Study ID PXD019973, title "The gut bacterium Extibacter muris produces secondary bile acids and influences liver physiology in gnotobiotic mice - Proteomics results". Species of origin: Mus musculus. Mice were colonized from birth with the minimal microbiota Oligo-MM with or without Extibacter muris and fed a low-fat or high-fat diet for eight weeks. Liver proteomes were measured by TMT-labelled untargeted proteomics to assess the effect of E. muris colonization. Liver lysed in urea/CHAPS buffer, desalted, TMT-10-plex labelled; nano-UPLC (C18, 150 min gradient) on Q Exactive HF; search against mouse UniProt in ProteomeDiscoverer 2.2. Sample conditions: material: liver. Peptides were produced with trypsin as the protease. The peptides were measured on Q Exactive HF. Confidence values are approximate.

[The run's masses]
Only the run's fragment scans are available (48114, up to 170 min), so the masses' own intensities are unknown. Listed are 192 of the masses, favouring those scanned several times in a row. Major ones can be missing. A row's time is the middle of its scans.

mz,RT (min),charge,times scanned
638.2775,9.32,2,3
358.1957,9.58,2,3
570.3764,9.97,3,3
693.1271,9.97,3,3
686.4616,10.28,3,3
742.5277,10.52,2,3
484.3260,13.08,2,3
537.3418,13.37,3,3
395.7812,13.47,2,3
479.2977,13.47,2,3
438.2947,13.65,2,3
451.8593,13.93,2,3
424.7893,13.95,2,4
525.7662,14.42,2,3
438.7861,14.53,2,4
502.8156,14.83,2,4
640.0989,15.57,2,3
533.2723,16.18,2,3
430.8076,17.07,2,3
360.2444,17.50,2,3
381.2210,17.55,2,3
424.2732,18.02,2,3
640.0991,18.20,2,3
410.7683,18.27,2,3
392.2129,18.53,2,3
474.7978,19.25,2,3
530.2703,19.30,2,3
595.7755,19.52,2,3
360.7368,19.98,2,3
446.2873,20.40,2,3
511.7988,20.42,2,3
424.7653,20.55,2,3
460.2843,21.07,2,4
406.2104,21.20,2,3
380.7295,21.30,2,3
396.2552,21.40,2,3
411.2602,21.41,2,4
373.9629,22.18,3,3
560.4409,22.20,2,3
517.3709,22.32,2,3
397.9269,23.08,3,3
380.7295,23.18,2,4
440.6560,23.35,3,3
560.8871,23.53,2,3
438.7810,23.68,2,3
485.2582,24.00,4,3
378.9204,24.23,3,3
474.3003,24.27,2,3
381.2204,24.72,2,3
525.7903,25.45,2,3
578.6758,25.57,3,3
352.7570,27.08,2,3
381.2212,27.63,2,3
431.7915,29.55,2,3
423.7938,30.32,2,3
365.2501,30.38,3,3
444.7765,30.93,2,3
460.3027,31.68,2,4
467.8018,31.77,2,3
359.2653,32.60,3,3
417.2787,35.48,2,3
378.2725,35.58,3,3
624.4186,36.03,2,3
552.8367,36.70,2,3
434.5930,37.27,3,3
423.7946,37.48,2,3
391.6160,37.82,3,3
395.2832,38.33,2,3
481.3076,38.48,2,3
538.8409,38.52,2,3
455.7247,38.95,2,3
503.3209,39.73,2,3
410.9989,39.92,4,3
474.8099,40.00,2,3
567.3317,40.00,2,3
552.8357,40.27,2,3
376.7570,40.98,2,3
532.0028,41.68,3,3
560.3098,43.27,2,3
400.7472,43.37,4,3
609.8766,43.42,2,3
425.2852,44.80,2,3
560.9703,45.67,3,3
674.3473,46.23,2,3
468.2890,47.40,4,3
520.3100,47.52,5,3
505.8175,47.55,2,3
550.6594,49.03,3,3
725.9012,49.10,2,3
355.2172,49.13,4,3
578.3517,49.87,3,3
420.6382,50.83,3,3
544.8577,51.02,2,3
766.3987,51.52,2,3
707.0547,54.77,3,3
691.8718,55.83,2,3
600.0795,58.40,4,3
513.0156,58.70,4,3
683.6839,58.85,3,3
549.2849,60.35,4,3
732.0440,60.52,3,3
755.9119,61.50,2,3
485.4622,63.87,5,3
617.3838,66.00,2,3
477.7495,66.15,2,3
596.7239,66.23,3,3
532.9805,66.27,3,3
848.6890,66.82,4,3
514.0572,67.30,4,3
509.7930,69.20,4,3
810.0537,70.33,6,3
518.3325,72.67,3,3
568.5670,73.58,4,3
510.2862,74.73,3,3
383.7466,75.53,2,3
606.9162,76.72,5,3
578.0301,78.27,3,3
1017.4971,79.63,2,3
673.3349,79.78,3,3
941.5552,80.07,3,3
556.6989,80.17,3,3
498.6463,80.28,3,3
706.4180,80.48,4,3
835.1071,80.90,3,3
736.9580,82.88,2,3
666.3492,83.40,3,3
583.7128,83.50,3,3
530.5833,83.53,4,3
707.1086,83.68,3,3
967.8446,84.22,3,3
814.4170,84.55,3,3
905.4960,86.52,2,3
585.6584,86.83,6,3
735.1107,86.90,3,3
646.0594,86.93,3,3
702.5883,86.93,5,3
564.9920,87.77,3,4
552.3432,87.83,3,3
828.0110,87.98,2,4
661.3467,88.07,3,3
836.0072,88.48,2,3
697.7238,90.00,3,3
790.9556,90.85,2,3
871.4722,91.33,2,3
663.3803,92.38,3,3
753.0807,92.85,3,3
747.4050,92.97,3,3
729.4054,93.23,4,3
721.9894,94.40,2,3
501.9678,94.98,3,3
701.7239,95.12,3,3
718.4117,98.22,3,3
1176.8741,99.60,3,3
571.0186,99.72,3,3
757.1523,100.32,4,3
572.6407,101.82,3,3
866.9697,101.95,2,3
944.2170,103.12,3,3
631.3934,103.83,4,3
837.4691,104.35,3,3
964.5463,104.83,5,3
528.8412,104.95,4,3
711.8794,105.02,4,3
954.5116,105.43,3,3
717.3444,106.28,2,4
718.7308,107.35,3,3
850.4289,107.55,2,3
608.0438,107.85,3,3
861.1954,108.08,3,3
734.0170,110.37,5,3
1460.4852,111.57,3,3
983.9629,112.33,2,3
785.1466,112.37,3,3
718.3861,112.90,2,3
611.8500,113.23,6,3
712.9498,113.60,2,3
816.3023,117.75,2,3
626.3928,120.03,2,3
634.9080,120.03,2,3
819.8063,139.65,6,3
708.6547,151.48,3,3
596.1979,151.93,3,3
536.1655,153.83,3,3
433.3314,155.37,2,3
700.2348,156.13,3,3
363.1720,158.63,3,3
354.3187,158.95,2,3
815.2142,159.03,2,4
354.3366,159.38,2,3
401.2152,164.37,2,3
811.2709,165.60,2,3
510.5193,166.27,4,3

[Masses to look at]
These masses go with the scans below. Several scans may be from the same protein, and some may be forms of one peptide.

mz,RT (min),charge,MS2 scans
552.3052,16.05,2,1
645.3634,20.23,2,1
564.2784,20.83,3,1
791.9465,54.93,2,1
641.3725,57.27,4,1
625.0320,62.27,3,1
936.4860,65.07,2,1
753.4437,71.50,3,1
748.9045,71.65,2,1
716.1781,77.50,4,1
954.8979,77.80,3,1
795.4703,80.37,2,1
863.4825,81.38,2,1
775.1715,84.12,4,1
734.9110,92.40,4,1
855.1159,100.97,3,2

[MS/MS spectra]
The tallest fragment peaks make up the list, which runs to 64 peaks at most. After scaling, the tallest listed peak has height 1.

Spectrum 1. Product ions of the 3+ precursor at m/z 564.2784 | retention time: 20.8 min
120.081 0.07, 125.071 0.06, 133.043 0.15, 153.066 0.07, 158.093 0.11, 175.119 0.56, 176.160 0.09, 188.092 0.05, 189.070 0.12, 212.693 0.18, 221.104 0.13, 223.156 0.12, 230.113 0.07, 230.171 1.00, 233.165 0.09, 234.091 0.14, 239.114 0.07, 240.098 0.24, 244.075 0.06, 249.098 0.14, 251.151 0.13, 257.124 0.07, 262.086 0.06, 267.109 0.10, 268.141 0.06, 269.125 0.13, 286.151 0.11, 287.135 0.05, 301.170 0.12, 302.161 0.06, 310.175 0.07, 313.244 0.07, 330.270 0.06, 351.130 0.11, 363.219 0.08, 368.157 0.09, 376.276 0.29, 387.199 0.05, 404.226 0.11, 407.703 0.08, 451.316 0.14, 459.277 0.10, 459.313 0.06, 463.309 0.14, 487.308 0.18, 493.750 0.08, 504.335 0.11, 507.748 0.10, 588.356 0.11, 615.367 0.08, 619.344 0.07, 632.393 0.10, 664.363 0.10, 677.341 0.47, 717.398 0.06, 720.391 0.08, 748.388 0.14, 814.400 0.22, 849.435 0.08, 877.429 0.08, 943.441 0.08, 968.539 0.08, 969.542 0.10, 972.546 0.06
Peptide: C[+57.0215]TK[+229.1629]EEHLC[+57.0215]TQR (secure)
Peak assignments: [(133.043, "a1"), (158.093, "y1-NH3"), (175.119, "y1"), (230.171, "cleaved tag"), (234.091, "a2"), (244.075, "b2-H2O"), (262.086, "b2"), (286.151, "y2-NH3"), (301.170, "b3-H2O^2"), (310.175, "b3^2"), (387.199, "y3-NH3"), (404.226, "y3"), (407.703, "y6^2"), (507.748, "b6^2"), (588.356, "int. TK[+229.1629]E"), (619.344, "b3"), (677.341, "y5"), (717.398, "int. TK[+229.1629]EE"), (720.391, "a4"), (748.388, "b4"), (814.400, "y6"), (849.435, "a5"), (877.429, "b5"), (943.441, "y7")]

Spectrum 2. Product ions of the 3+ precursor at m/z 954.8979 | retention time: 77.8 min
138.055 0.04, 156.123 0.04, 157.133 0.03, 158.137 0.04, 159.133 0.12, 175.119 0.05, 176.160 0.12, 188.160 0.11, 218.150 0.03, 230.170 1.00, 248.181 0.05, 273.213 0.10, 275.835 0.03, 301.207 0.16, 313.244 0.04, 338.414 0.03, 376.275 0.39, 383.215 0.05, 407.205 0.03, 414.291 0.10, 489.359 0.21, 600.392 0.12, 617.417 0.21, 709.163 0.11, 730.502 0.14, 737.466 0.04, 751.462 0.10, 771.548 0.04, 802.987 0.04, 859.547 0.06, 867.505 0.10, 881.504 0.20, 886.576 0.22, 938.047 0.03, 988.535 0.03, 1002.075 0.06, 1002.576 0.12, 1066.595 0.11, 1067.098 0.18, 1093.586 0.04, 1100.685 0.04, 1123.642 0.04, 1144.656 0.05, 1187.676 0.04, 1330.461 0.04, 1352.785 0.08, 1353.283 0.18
Peptide: [+229.1629]-ALK[+229.1629]DEEK[+229.1629]MELQEIQLK[+229.1629] selected as M+1 (probable)
Peak assignments: [(230.170, "cleaved tag"), (273.213, "a1"), (301.207, "b1"), (376.275, "y1"), (414.291, "b2"), (489.359, "y2"), (600.392, "y3-NH3"), (617.417, "y3"), (730.502, "y4"), (751.462, "b7^2"), (771.548, "b3"), (859.547, "y5"), (881.504, "b9^2"), (886.576, "b4"), (938.047, "b10^2"), (1002.075, "b11^2"), (1002.576, "b11^2 M+1"), (1066.595, "b12^2"), (1067.098, "b12^2 M+1"), (1100.685, "y7"), (1144.656, "b6")]

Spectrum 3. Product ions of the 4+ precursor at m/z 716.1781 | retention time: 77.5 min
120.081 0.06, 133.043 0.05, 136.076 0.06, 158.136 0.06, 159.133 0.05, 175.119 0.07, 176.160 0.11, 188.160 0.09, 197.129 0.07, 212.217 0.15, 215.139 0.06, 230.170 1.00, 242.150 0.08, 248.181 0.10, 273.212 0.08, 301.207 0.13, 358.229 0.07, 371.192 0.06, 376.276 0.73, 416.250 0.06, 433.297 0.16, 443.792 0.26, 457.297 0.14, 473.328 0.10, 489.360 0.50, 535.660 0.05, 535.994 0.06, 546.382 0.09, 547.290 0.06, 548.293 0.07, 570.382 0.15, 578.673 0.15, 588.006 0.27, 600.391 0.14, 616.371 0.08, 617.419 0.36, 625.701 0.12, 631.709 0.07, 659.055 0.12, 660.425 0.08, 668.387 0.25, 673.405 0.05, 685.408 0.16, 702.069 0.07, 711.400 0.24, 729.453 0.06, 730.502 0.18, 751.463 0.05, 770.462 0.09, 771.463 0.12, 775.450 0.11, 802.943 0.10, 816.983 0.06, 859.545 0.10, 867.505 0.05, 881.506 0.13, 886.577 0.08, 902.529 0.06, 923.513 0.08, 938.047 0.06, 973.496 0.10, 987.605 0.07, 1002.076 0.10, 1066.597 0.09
Peptide: [+229.1629]-ALK[+229.1629]DEEK[+229.1629]MELQEIQLK[+229.1629] (secure)
Peak assignments: [(230.170, "cleaved tag"), (242.150, "int. LQ"), (273.212, "a1"), (301.207, "b1"), (371.192, "int. ELQ"), (376.276, "y1"), (443.792, "b4^2"), (489.360, "y2"), (588.006, "b9^3"), (600.391, "y3-NH3"), (617.419, "y3"), (625.701, "b10^3"), (668.387, "b11^3"), (711.400, "b12^3"), (730.502, "y4"), (751.463, "b7^2"), (816.983, "b8^2"), (859.545, "y5"), (881.506, "b9^2"), (886.577, "b4"), (938.047, "b10^2"), (987.605, "y6"), (1002.076, "b11^2"), (1066.597, "b12^2")]

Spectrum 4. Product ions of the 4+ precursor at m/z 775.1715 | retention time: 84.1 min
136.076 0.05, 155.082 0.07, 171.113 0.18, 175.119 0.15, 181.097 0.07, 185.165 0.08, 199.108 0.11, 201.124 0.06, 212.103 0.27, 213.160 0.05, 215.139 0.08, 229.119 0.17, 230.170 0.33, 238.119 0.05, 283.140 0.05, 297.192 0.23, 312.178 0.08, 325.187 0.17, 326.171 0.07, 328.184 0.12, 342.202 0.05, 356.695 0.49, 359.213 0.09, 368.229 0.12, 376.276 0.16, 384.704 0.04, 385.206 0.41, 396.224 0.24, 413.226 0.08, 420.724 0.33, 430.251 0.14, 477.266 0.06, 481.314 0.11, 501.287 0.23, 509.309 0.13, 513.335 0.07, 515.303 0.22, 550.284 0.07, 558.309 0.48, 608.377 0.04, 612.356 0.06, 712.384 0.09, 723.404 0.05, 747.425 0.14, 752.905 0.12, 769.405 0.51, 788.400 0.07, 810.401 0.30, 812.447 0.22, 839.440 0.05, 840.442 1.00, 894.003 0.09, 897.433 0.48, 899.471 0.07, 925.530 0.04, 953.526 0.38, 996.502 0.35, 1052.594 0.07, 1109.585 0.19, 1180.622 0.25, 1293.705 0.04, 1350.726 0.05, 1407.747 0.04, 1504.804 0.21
Peptide: [+229.1629]-EAAGPGGALVELTPTPGGLALVSPYHTHR (secure)
Peak assignments: [(136.076, "imm(Y)"), (155.082, "int. GP"), (171.113, "int. GL"), (175.119, "y1"), (181.097, "int. TP-H2O"), (185.165, "int. LV-CO"), (199.108, "int. TP"), (201.124, "int. VE-CO"), (212.103, "int. GPG"), (213.160, "int. LV"), (215.139, "int. LT"), (229.119, "int. VE"), (230.170, "cleaved tag"), (283.140, "int. AGPG"), (312.178, "y2"), (325.187, "int. PGGL"), (342.202, "int. LVE"), (359.213, "b1"), (396.224, "int. PGGAL"), (413.226, "y3"), (430.251, "b2"), (501.287, "b3"), (509.309, "int. PGGLAL"), (550.284, "y4"), (558.309, "b4"), (712.384, "b6"), (752.905, "y14^2"), (769.405, "b7"), (810.401, "y6"), (812.447, "a8"), (840.442, "b8"), (897.433, "y7"), (925.530, "a9"), (953.526, "b9"), (996.502, "y8"), (1052.594, "b10"), (1109.585, "y9"), (1180.622, "y10"), (1293.705, "y11"), (1350.726, "y12"), (1407.747, "y13"), (1504.804, "y14")]

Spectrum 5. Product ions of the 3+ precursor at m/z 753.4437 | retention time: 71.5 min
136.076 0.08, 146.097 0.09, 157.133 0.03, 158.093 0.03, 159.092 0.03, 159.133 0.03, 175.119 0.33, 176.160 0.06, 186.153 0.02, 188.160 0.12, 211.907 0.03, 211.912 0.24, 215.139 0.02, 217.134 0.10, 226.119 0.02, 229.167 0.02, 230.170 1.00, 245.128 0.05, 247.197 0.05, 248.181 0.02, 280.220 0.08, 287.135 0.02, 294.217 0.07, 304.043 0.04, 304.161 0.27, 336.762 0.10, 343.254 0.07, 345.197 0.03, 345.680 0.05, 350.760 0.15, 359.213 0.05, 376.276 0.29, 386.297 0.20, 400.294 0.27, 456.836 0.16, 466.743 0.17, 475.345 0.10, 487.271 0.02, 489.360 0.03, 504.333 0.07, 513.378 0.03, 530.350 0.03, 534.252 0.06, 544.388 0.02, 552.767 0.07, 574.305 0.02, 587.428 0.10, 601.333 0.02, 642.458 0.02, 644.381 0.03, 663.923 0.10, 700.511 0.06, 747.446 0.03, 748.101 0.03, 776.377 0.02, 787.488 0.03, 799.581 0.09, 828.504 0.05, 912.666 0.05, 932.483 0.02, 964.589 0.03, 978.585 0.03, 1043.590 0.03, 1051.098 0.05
Peptide: [+229.1629]-K[+229.1629]LVIIEGDLERTEER (secure)
Peak assignments: [(158.093, "y1-NH3"), (175.119, "y1"), (230.170, "cleaved tag"), (287.135, "y2-NH3"), (294.217, "b1^2"), (304.161, "y2"), (345.680, "y5^2"), (350.760, "b2^2"), (400.294, "b3^2"), (456.836, "b4^2"), (466.743, "y7^2"), (513.378, "b5^2"), (534.252, "y4"), (552.767, "y9^2"), (587.428, "b1"), (663.923, "b8^2"), (700.511, "b2"), (747.446, "parent-H2O^3"), (799.581, "b3"), (912.666, "b4"), (932.483, "y7")]

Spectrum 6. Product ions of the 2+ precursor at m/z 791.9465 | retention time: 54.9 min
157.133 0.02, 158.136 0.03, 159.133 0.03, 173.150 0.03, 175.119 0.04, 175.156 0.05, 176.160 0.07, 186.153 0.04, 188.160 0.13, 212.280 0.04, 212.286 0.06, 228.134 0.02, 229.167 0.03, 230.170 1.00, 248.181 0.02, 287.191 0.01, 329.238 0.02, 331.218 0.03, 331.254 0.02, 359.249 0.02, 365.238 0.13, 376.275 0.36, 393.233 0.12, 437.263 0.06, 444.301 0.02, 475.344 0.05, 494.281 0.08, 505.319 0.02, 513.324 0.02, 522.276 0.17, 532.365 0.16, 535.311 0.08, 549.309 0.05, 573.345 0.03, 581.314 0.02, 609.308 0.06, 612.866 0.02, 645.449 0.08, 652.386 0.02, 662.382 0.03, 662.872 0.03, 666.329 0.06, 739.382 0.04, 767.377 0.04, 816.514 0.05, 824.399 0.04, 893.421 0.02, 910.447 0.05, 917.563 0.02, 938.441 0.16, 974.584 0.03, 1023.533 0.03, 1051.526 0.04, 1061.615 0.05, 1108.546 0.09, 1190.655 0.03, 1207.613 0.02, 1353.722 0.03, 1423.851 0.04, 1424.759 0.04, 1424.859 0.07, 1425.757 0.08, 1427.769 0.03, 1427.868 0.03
Peptide: [+229.1629]-YESGTGNLGVK[+229.1629] (secure)
Peak assignments: [(228.134, "int. NL"), (230.170, "cleaved tag"), (359.249, "y1-NH3"), (365.238, "a1"), (376.275, "y1"), (393.233, "b1"), (475.344, "y2"), (494.281, "a2"), (522.276, "b2"), (532.365, "y3"), (581.314, "a3"), (609.308, "b3"), (645.449, "y4"), (666.329, "b4"), (739.382, "a5"), (767.377, "b5"), (816.514, "y6"), (824.399, "b6"), (910.447, "a7"), (917.563, "y7"), (938.441, "b7"), (974.584, "y8"), (1023.533, "a8"), (1051.526, "b8"), (1061.615, "y9"), (1108.546, "b9"), (1190.655, "y10"), (1207.613, "b10")]

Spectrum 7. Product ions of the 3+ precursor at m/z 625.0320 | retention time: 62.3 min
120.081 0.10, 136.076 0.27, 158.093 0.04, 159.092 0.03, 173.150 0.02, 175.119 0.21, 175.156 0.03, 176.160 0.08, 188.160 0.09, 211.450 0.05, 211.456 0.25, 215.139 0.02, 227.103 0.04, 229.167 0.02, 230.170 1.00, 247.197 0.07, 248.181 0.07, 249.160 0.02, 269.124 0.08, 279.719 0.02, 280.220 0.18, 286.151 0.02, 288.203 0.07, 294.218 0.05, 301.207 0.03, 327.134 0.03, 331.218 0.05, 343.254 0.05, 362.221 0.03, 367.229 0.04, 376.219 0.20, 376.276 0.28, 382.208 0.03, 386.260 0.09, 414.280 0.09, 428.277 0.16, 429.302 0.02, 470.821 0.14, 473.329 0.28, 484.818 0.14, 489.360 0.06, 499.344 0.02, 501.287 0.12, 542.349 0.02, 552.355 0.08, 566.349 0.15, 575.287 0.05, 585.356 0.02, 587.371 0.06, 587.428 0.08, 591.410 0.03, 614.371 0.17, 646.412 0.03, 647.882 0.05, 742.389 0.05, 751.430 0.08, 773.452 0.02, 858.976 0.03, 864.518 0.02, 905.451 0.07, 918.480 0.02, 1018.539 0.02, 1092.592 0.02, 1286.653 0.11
Peptide: [+229.1629]-K[+229.1629]PGNIYYLYQR (secure)
Peak assignments: [(136.076, "imm(Y)"), (158.093, "y1-NH3"), (175.119, "y1"), (230.170, "cleaved tag"), (269.124, "int. PGN"), (286.151, "y2-NH3"), (294.218, "b1^2"), (382.208, "int. PGNI"), (428.277, "b4^2"), (484.818, "b5^2"), (566.349, "b6^2"), (587.428, "b1"), (647.882, "b7^2"), (742.389, "y5"), (905.451, "y6"), (1018.539, "y7"), (1286.653, "y10")]

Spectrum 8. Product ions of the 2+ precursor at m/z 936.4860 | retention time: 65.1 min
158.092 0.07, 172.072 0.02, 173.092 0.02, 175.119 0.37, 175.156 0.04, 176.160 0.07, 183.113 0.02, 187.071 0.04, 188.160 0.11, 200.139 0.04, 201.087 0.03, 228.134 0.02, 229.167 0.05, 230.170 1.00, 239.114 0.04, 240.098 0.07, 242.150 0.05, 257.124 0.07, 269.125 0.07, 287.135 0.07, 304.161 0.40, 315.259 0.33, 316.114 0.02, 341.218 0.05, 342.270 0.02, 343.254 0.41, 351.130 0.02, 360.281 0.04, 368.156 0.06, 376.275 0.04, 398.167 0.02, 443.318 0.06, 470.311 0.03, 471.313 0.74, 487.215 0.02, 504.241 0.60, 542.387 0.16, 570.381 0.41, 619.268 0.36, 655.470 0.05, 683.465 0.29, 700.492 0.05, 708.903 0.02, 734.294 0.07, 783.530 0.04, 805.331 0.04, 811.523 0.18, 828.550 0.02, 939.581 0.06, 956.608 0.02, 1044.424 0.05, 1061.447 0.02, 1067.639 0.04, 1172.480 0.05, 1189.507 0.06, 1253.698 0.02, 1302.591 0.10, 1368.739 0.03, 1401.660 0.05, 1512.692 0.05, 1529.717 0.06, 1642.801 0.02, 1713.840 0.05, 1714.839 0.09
Peptide: [+229.1629]-IQVLQQQADDAEER (secure)
Peak assignments: [(158.092, "y1-NH3"), (173.092, "int. AE-CO"), (175.119, "y1"), (187.071, "int. AD"), (200.139, "int. QV-CO"), (201.087, "int. AE"), (228.134, "int. QV"), (230.170, "cleaved tag"), (242.150, "int. LQ"), (257.124, "int. QQ"), (287.135, "y2-NH3"), (304.161, "y2"), (315.259, "a1"), (316.114, "int. DAE"), (341.218, "int. QVL"), (343.254, "b1"), (443.318, "a2"), (471.313, "b2"), (487.215, "y4-NH3"), (504.241, "y4"), (542.387, "a3"), (570.381, "b3"), (619.268, "y5"), (655.470, "a4"), (683.465, "b4"), (734.294, "y6"), (783.530, "a5"), (805.331, "y7"), (811.523, "b5"), (939.581, "b6"), (1044.424, "y9-NH3"), (1061.447, "y9"), (1067.639, "b7"), (1172.480, "y10-NH3"), (1189.507, "y10"), (1253.698, "b9"), (1302.591, "y11"), (1368.739, "b10"), (1401.660, "y12"), (1512.692, "y13-NH3"), (1529.717, "y13")]

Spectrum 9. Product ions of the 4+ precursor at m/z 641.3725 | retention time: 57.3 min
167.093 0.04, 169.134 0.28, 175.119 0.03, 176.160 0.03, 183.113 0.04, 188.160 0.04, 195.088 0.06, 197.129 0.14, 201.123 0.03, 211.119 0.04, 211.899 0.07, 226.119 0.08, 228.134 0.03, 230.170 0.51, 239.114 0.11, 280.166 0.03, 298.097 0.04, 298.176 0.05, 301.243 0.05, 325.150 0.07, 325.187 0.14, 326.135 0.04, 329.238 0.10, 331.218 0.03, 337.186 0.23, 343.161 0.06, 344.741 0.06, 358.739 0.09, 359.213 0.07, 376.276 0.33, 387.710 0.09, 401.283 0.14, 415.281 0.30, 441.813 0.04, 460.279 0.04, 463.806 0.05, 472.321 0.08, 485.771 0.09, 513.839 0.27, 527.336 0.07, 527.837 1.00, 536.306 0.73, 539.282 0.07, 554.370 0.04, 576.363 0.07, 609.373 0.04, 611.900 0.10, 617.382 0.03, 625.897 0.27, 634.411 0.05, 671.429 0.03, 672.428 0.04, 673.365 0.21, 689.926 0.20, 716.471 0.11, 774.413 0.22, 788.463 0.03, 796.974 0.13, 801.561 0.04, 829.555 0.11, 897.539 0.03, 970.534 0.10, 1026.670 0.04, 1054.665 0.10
Peptide: [+229.1629]-EK[+229.1629]LPQPVQVDPVTHC[+57.0215]K[+229.1629] (secure)
Peak assignments: [(169.134, "int. PV-CO"), (183.113, "int. VT-H2O"), (197.129, "int. PV"), (201.123, "int. VT"), (211.119, "int. TH-CO"), (226.119, "int. PQ"), (228.134, "int. VQ"), (230.170, "cleaved tag"), (239.114, "int. TH"), (280.166, "int. PVT-H2O"), (298.097, "int. HC[+57.0215]"), (298.176, "int. PVT"), (325.187, "int. QPV"), (331.218, "a1"), (337.186, "y3^2"), (343.161, "int. QVD"), (358.739, "b2^2"), (359.213, "b1"), (376.276, "y1"), (387.710, "y4^2"), (415.281, "b3^2"), (463.806, "b4^2"), (485.771, "y6^2"), (527.837, "b5^2"), (536.306, "y2"), (539.282, "int. PVQVD"), (576.363, "b6^2"), (617.382, "b7-NH3^2"), (625.897, "b7^2"), (673.365, "y3"), (689.926, "b8^2"), (716.471, "b2"), (774.413, "y4"), (788.463, "b10-NH3^2"), (796.974, "b10^2"), (801.561, "a3"), (829.555, "b3"), (970.534, "y6"), (1026.670, "a5"), (1054.665, "b5")]

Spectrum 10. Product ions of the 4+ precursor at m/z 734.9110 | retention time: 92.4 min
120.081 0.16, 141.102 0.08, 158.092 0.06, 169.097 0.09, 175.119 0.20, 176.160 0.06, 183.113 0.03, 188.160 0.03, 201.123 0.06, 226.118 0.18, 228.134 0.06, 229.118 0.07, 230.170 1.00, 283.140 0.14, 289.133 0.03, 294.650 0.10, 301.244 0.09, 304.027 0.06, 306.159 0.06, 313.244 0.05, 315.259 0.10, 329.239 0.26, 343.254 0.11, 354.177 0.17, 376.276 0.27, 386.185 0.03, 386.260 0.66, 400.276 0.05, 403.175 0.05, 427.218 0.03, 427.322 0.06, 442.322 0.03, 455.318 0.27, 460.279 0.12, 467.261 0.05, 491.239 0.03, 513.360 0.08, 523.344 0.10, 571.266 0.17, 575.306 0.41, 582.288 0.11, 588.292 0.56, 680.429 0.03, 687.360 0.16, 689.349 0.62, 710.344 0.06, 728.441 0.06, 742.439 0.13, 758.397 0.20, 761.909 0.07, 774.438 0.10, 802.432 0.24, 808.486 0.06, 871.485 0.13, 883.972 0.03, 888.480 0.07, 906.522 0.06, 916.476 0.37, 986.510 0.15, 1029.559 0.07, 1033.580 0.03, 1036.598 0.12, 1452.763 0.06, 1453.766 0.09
Peptide: [+229.1629]-VMDNLNLPK[+229.1629]PQQIDIAVPANMR selected as M+1 (probable)
Peak assignments: [(141.102, "int. PA-CO"), (158.092, "y1-NH3"), (169.097, "int. PA"), (175.119, "y1"), (201.123, "int. ID-CO"), (226.118, "int. PQ"), (228.134, "int. NL"), (229.118, "int. ID"), (230.170, "cleaved tag"), (283.140, "int. PAN"), (289.133, "y2-NH3"), (294.650, "y5^2"), (301.244, "a1"), (306.159, "y2"), (329.239, "b1"), (354.177, "int. PQQ"), (403.175, "y3-NH3"), (427.322, "int. PK[+229.1629]-CO"), (455.318, "int. PK[+229.1629]"), (460.279, "b2"), (467.261, "int. PQQI"), (491.239, "y4"), (571.266, "y5-NH3"), (575.306, "b3"), (582.288, "int. PQQID"), (588.292, "y5"), (680.429, "int. PK[+229.1629]PQ"), (687.360, "y6"), (689.349, "b4"), (742.439, "b9^2"), (758.397, "y7"), (774.438, "a5"), (802.432, "b5"), (808.486, "int. PK[+229.1629]PQQ"), (871.485, "y8"), (888.480, "a6"), (916.476, "b6"), (986.510, "y9"), (1029.559, "b7"), (1452.763, "y13"), (1453.766, "y13 M+1")]

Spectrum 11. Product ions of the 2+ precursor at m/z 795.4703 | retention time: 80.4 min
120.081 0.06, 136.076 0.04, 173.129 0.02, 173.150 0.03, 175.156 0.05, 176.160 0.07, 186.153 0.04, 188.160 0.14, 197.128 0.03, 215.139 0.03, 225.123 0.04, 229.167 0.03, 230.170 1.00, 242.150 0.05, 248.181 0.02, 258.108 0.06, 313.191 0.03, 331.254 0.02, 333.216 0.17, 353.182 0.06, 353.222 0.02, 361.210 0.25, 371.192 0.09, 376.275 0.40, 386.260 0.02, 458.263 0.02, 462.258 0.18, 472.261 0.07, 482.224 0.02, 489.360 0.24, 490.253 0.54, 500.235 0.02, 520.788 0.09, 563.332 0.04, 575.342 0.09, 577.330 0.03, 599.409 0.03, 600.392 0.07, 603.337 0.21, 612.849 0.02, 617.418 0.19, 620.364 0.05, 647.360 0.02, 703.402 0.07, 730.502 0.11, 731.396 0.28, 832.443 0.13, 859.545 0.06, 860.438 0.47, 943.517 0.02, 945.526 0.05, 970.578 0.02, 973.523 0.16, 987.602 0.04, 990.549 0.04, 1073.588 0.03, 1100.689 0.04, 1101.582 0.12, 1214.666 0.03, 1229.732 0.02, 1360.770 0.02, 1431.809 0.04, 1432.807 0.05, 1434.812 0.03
Peptide: [+229.1629]-MELQEIQLK[+229.1629] (uncertain); else [+229.1629]-MEIQEIQLK[+229.1629] (uncertain)
I/L variants: identical fragment masses.
Peak assignments, taking the likeliest candidate: [(230.170, "cleaved tag"), (242.150, "int. LQ"), (258.108, "int. QE"), (333.216, "a1"), (353.182, "int. ELQ-H2O"), (361.210, "b1"), (371.192, "int. ELQ"), (376.275, "y1"), (462.258, "a2"), (489.360, "y2"), (490.253, "b2"), (500.235, "int. ELQE"), (575.342, "a3"), (599.409, "y3-H2O"), (600.392, "y3-NH3"), (603.337, "b3"), (617.418, "y3"), (703.402, "a4"), (730.502, "y4"), (731.396, "b4"), (832.443, "a5"), (859.545, "y5"), (860.438, "b5"), (945.526, "a6"), (970.578, "y6-NH3"), (973.523, "b6"), (987.602, "y6"), (1073.588, "a7"), (1100.689, "y7"), (1101.582, "b7"), (1214.666, "b8"), (1229.732, "y8")]

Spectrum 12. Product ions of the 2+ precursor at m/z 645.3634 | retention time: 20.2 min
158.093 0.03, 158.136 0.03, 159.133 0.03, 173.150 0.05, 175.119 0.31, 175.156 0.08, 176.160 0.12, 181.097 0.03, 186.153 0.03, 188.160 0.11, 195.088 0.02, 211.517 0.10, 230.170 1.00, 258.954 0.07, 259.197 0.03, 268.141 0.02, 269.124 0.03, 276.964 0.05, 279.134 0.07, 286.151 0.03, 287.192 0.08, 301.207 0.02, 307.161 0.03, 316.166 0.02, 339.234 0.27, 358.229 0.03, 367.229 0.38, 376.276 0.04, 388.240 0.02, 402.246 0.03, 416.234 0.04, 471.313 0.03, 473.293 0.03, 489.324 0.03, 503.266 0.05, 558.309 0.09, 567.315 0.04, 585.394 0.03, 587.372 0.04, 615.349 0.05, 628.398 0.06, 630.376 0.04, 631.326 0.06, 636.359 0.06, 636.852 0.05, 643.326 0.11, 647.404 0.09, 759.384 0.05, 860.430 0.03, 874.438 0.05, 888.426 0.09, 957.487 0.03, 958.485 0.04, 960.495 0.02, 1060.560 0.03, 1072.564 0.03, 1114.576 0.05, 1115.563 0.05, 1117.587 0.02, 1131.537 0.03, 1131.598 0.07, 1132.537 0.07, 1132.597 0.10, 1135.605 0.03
Peptide: [+229.1629]-GPSGDK[+229.1629]DR (probable)
Peak assignments: [(158.093, "y1-NH3"), (175.119, "y1"), (230.170, "cleaved tag"), (259.197, "a1"), (287.192, "b1"), (558.309, "b7^2"), (630.376, "y3-NH3"), (636.359, "parent-H2O^2"), (636.852, "parent-NH3^2"), (643.326, "b5"), (647.404, "y3")]

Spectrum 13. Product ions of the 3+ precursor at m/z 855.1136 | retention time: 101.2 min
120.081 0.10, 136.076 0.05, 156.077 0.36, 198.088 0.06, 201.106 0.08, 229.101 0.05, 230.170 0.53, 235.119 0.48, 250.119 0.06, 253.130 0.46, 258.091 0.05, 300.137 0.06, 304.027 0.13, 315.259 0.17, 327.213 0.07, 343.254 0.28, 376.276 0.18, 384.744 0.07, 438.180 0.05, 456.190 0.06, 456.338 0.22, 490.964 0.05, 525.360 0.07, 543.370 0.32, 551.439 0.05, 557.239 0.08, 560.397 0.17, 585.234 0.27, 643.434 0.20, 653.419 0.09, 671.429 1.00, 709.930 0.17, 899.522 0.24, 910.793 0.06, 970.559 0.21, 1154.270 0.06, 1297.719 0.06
Peptide: [+229.1629]-LLSQPMALPPC[+57.0215]TEPTFQGLPH (probable)
Peak assignments: [(120.081, "imm(F)"), (156.077, "y1"), (201.106, "int. PM-CO"), (229.101, "int. PM"), (230.170, "cleaved tag"), (235.119, "y2-H2O"), (253.130, "y2"), (258.091, "int. PC[+57.0215]"), (300.137, "int. PMA"), (315.259, "a1"), (343.254, "b1"), (456.190, "int. PPC[+57.0215]T"), (456.338, "b2"), (525.360, "b3-H2O"), (543.370, "b3"), (585.234, "int. PPC[+57.0215]TE"), (643.434, "a4"), (653.419, "b4-H2O"), (671.429, "b4"), (899.522, "b6"), (970.559, "b7")]

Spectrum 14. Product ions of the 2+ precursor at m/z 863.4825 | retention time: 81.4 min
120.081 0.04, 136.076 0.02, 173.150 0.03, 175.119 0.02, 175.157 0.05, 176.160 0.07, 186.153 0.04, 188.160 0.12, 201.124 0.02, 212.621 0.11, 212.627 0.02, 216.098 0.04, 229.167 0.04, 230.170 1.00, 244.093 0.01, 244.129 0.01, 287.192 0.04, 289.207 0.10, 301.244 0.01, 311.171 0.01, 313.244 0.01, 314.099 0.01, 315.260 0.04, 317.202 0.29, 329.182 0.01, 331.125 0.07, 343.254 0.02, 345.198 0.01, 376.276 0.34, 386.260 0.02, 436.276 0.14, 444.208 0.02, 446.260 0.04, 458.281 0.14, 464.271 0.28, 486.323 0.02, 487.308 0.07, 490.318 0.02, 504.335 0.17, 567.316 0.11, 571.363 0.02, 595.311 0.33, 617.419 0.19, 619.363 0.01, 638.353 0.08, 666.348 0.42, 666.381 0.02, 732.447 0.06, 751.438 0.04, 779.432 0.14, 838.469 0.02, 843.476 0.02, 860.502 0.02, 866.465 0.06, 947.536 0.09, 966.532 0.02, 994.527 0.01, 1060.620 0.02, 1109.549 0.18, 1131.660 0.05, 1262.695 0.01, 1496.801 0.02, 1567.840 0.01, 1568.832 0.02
Peptide: [+229.1629]-SFMALSQDIQK[+229.1629] (secure)
Peak assignments: [(120.081, "imm(F)"), (201.124, "int. LS"), (216.098, "int. SQ"), (230.170, "cleaved tag"), (244.093, "int. QD"), (289.207, "a1"), (311.171, "int. LSQ-H2O"), (317.202, "b1"), (329.182, "int. LSQ"), (331.125, "int. SQD"), (376.276, "y1"), (436.276, "a2"), (444.208, "int. LSQD"), (446.260, "b2-H2O"), (464.271, "b2"), (486.323, "y2-H2O"), (487.308, "y2-NH3"), (504.335, "y2"), (567.316, "a3"), (595.311, "b3"), (617.419, "y3"), (638.353, "a4"), (666.348, "b4"), (732.447, "y4"), (751.438, "a5"), (779.432, "b5"), (838.469, "a6"), (843.476, "y5-NH3"), (860.502, "y5"), (866.465, "b6"), (947.536, "y6"), (966.532, "a7"), (994.527, "b7"), (1060.620, "y7"), (1109.549, "b8"), (1131.660, "y8"), (1262.695, "y9")]

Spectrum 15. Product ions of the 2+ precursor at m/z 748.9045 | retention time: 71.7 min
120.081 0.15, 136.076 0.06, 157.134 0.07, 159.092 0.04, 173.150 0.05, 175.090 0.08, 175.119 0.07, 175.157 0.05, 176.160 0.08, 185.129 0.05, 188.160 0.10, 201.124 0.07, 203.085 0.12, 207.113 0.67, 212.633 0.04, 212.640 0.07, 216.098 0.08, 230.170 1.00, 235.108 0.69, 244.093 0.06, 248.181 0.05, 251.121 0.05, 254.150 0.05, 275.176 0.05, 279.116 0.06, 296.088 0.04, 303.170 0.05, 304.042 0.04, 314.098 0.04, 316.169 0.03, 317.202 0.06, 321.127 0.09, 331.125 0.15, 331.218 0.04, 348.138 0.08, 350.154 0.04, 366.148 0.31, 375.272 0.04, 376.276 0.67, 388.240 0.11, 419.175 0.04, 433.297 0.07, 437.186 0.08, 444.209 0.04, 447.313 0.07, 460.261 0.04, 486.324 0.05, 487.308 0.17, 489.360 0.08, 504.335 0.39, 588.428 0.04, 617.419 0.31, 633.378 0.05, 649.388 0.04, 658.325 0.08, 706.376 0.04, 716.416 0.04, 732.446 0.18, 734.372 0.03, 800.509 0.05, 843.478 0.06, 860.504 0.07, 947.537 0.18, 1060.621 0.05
Compared with scan 14, the neutral mass is about 229.16 Da lighter. Recurring here: that scan's y1, y2, y3, y4, y5, y6 and y7. Shifted by that mass: scan 14's b2 to 235.108, b3 to 366.148, b4 to 437.186.
Peptide: SFMALSQDIQK[+229.1629] (secure)
Peak assignments: [(120.081, "imm(F)"), (157.134, "int. AL-CO"), (175.090, "int. MA-CO"), (185.129, "int. AL"), (201.124, "int. LS"), (203.085, "int. MA"), (207.113, "a2"), (216.098, "int. SQ"), (230.170, "cleaved tag"), (235.108, "b2"), (244.093, "int. QD"), (251.121, "int. FM-CO"), (279.116, "int. FM"), (316.169, "int. MAL"), (331.125, "int. SQD"), (348.138, "b3-H2O"), (350.154, "int. FMA"), (366.148, "b3"), (376.276, "y1"), (419.175, "b4-H2O"), (437.186, "b4"), (444.209, "int. LSQD"), (486.324, "y2-H2O"), (487.308, "y2-NH3"), (504.335, "y2"), (617.419, "y3"), (732.446, "y4"), (843.478, "y5-NH3"), (860.504, "y5"), (947.537, "y6"), (1060.621, "y7")]

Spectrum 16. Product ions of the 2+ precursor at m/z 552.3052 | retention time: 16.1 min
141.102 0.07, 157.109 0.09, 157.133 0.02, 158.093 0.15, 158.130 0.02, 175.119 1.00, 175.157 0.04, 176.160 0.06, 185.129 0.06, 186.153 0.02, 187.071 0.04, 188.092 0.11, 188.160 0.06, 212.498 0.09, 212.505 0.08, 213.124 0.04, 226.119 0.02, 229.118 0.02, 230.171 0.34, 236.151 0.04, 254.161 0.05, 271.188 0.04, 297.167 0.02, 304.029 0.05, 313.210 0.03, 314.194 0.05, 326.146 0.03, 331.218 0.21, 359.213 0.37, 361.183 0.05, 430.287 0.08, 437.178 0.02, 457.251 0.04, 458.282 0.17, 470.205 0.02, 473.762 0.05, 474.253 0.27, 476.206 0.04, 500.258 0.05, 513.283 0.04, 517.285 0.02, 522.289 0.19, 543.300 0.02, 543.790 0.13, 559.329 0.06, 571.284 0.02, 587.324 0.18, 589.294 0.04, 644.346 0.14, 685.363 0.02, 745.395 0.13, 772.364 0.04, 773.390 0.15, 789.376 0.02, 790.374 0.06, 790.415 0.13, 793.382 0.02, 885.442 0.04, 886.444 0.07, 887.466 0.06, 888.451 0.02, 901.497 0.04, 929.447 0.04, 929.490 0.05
Peptide: [+229.1629]-EVEGERR (secure)
Peak assignments: [(157.109, "y1-H2O"), (158.093, "y1-NH3"), (175.119, "y1"), (187.071, "int. EG"), (229.118, "int. VE"), (230.171, "cleaved tag"), (313.210, "y2-H2O"), (314.194, "y2-NH3"), (331.218, "y2"), (359.213, "b1"), (430.287, "a2"), (458.282, "b2"), (500.258, "y4-NH3"), (517.285, "y4"), (543.300, "parent-H2O^2"), (543.790, "parent-NH3^2"), (559.329, "a3"), (587.324, "b3"), (644.346, "b4"), (745.395, "y6"), (773.390, "b5"), (901.497, "a6"), (929.490, "b6")]

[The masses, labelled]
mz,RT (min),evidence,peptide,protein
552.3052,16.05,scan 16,[+229.1629]-EVEGERR,Tpm3 (or a close relative)
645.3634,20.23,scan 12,[+229.1629]-GPSGDK[+229.1629]DR,Cbs
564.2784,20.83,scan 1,C[+57.0215]TK[+229.1629]EEHLC[+57.0215]TQR,Tpm3 (or a close relative)
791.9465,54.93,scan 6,[+229.1629]-YESGTGNLGVK[+229.1629],Uncharacterized protein C1orf50 homolog (Q5EBG8)
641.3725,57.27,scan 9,[+229.1629]-EK[+229.1629]LPQPVQVDPVTHC[+57.0215]K[+229.1629],Itgb1
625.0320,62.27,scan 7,[+229.1629]-K[+229.1629]PGNIYYLYQR,Uncharacterized protein C1orf50 homolog (Q5EBG8)
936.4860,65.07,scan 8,[+229.1629]-IQVLQQQADDAEER,Tpm3 (or a close relative)
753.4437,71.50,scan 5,[+229.1629]-K[+229.1629]LVIIEGDLERTEER,Tpm3 (or a close relative)
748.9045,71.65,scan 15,SFMALSQDIQK[+229.1629],Caprin1
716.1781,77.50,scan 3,[+229.1629]-ALK[+229.1629]DEEK[+229.1629]MELQEIQLK[+229.1629],Tpm3 (or a close relative)
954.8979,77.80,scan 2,[+229.1629]-ALK[+229.1629]DEEK[+229.1629]MELQEIQLK[+229.1629] selected as M+1,Tpm3 (or a close relative)
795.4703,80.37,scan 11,[+229.1629]-MELQEIQLK[+229.1629] (I or L uncertain),Tpm3 (or a close relative)
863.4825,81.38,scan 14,[+229.1629]-SFMALSQDIQK[+229.1629],Caprin1
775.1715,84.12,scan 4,[+229.1629]-EAAGPGGALVELTPTPGGLALVSPYHTHR,Uncharacterized protein C1orf50 homolog (Q5EBG8)
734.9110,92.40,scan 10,[+229.1629]-VMDNLNLPK[+229.1629]PQQIDIAVPANMR selected as M+1,Ethe1
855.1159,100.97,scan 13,[+229.1629]-LLSQPMALPPC[+57.0215]TEPTFQGLPH,Uncharacterized protein C1orf50 homolog (Q5EBG8)

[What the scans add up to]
- Scans 1, 2, 3, 5, 8, 11 and 16: 6 peptides of Isoform 2 of Tropomyosin alpha-3 chain (Tpm3, P21107-2). These scans cover residues 14-27, 34-40, 98-113, 132-146 and 226-236 of its 248 residues. Each could also come from a close relative.
- Scans 4, 6, 7 and 13: 4 peptides of Uncharacterized protein C1orf50 homolog (Q5EBG8). These scans cover residues 10-49, 115-125 and 179-199 of its 199 residues.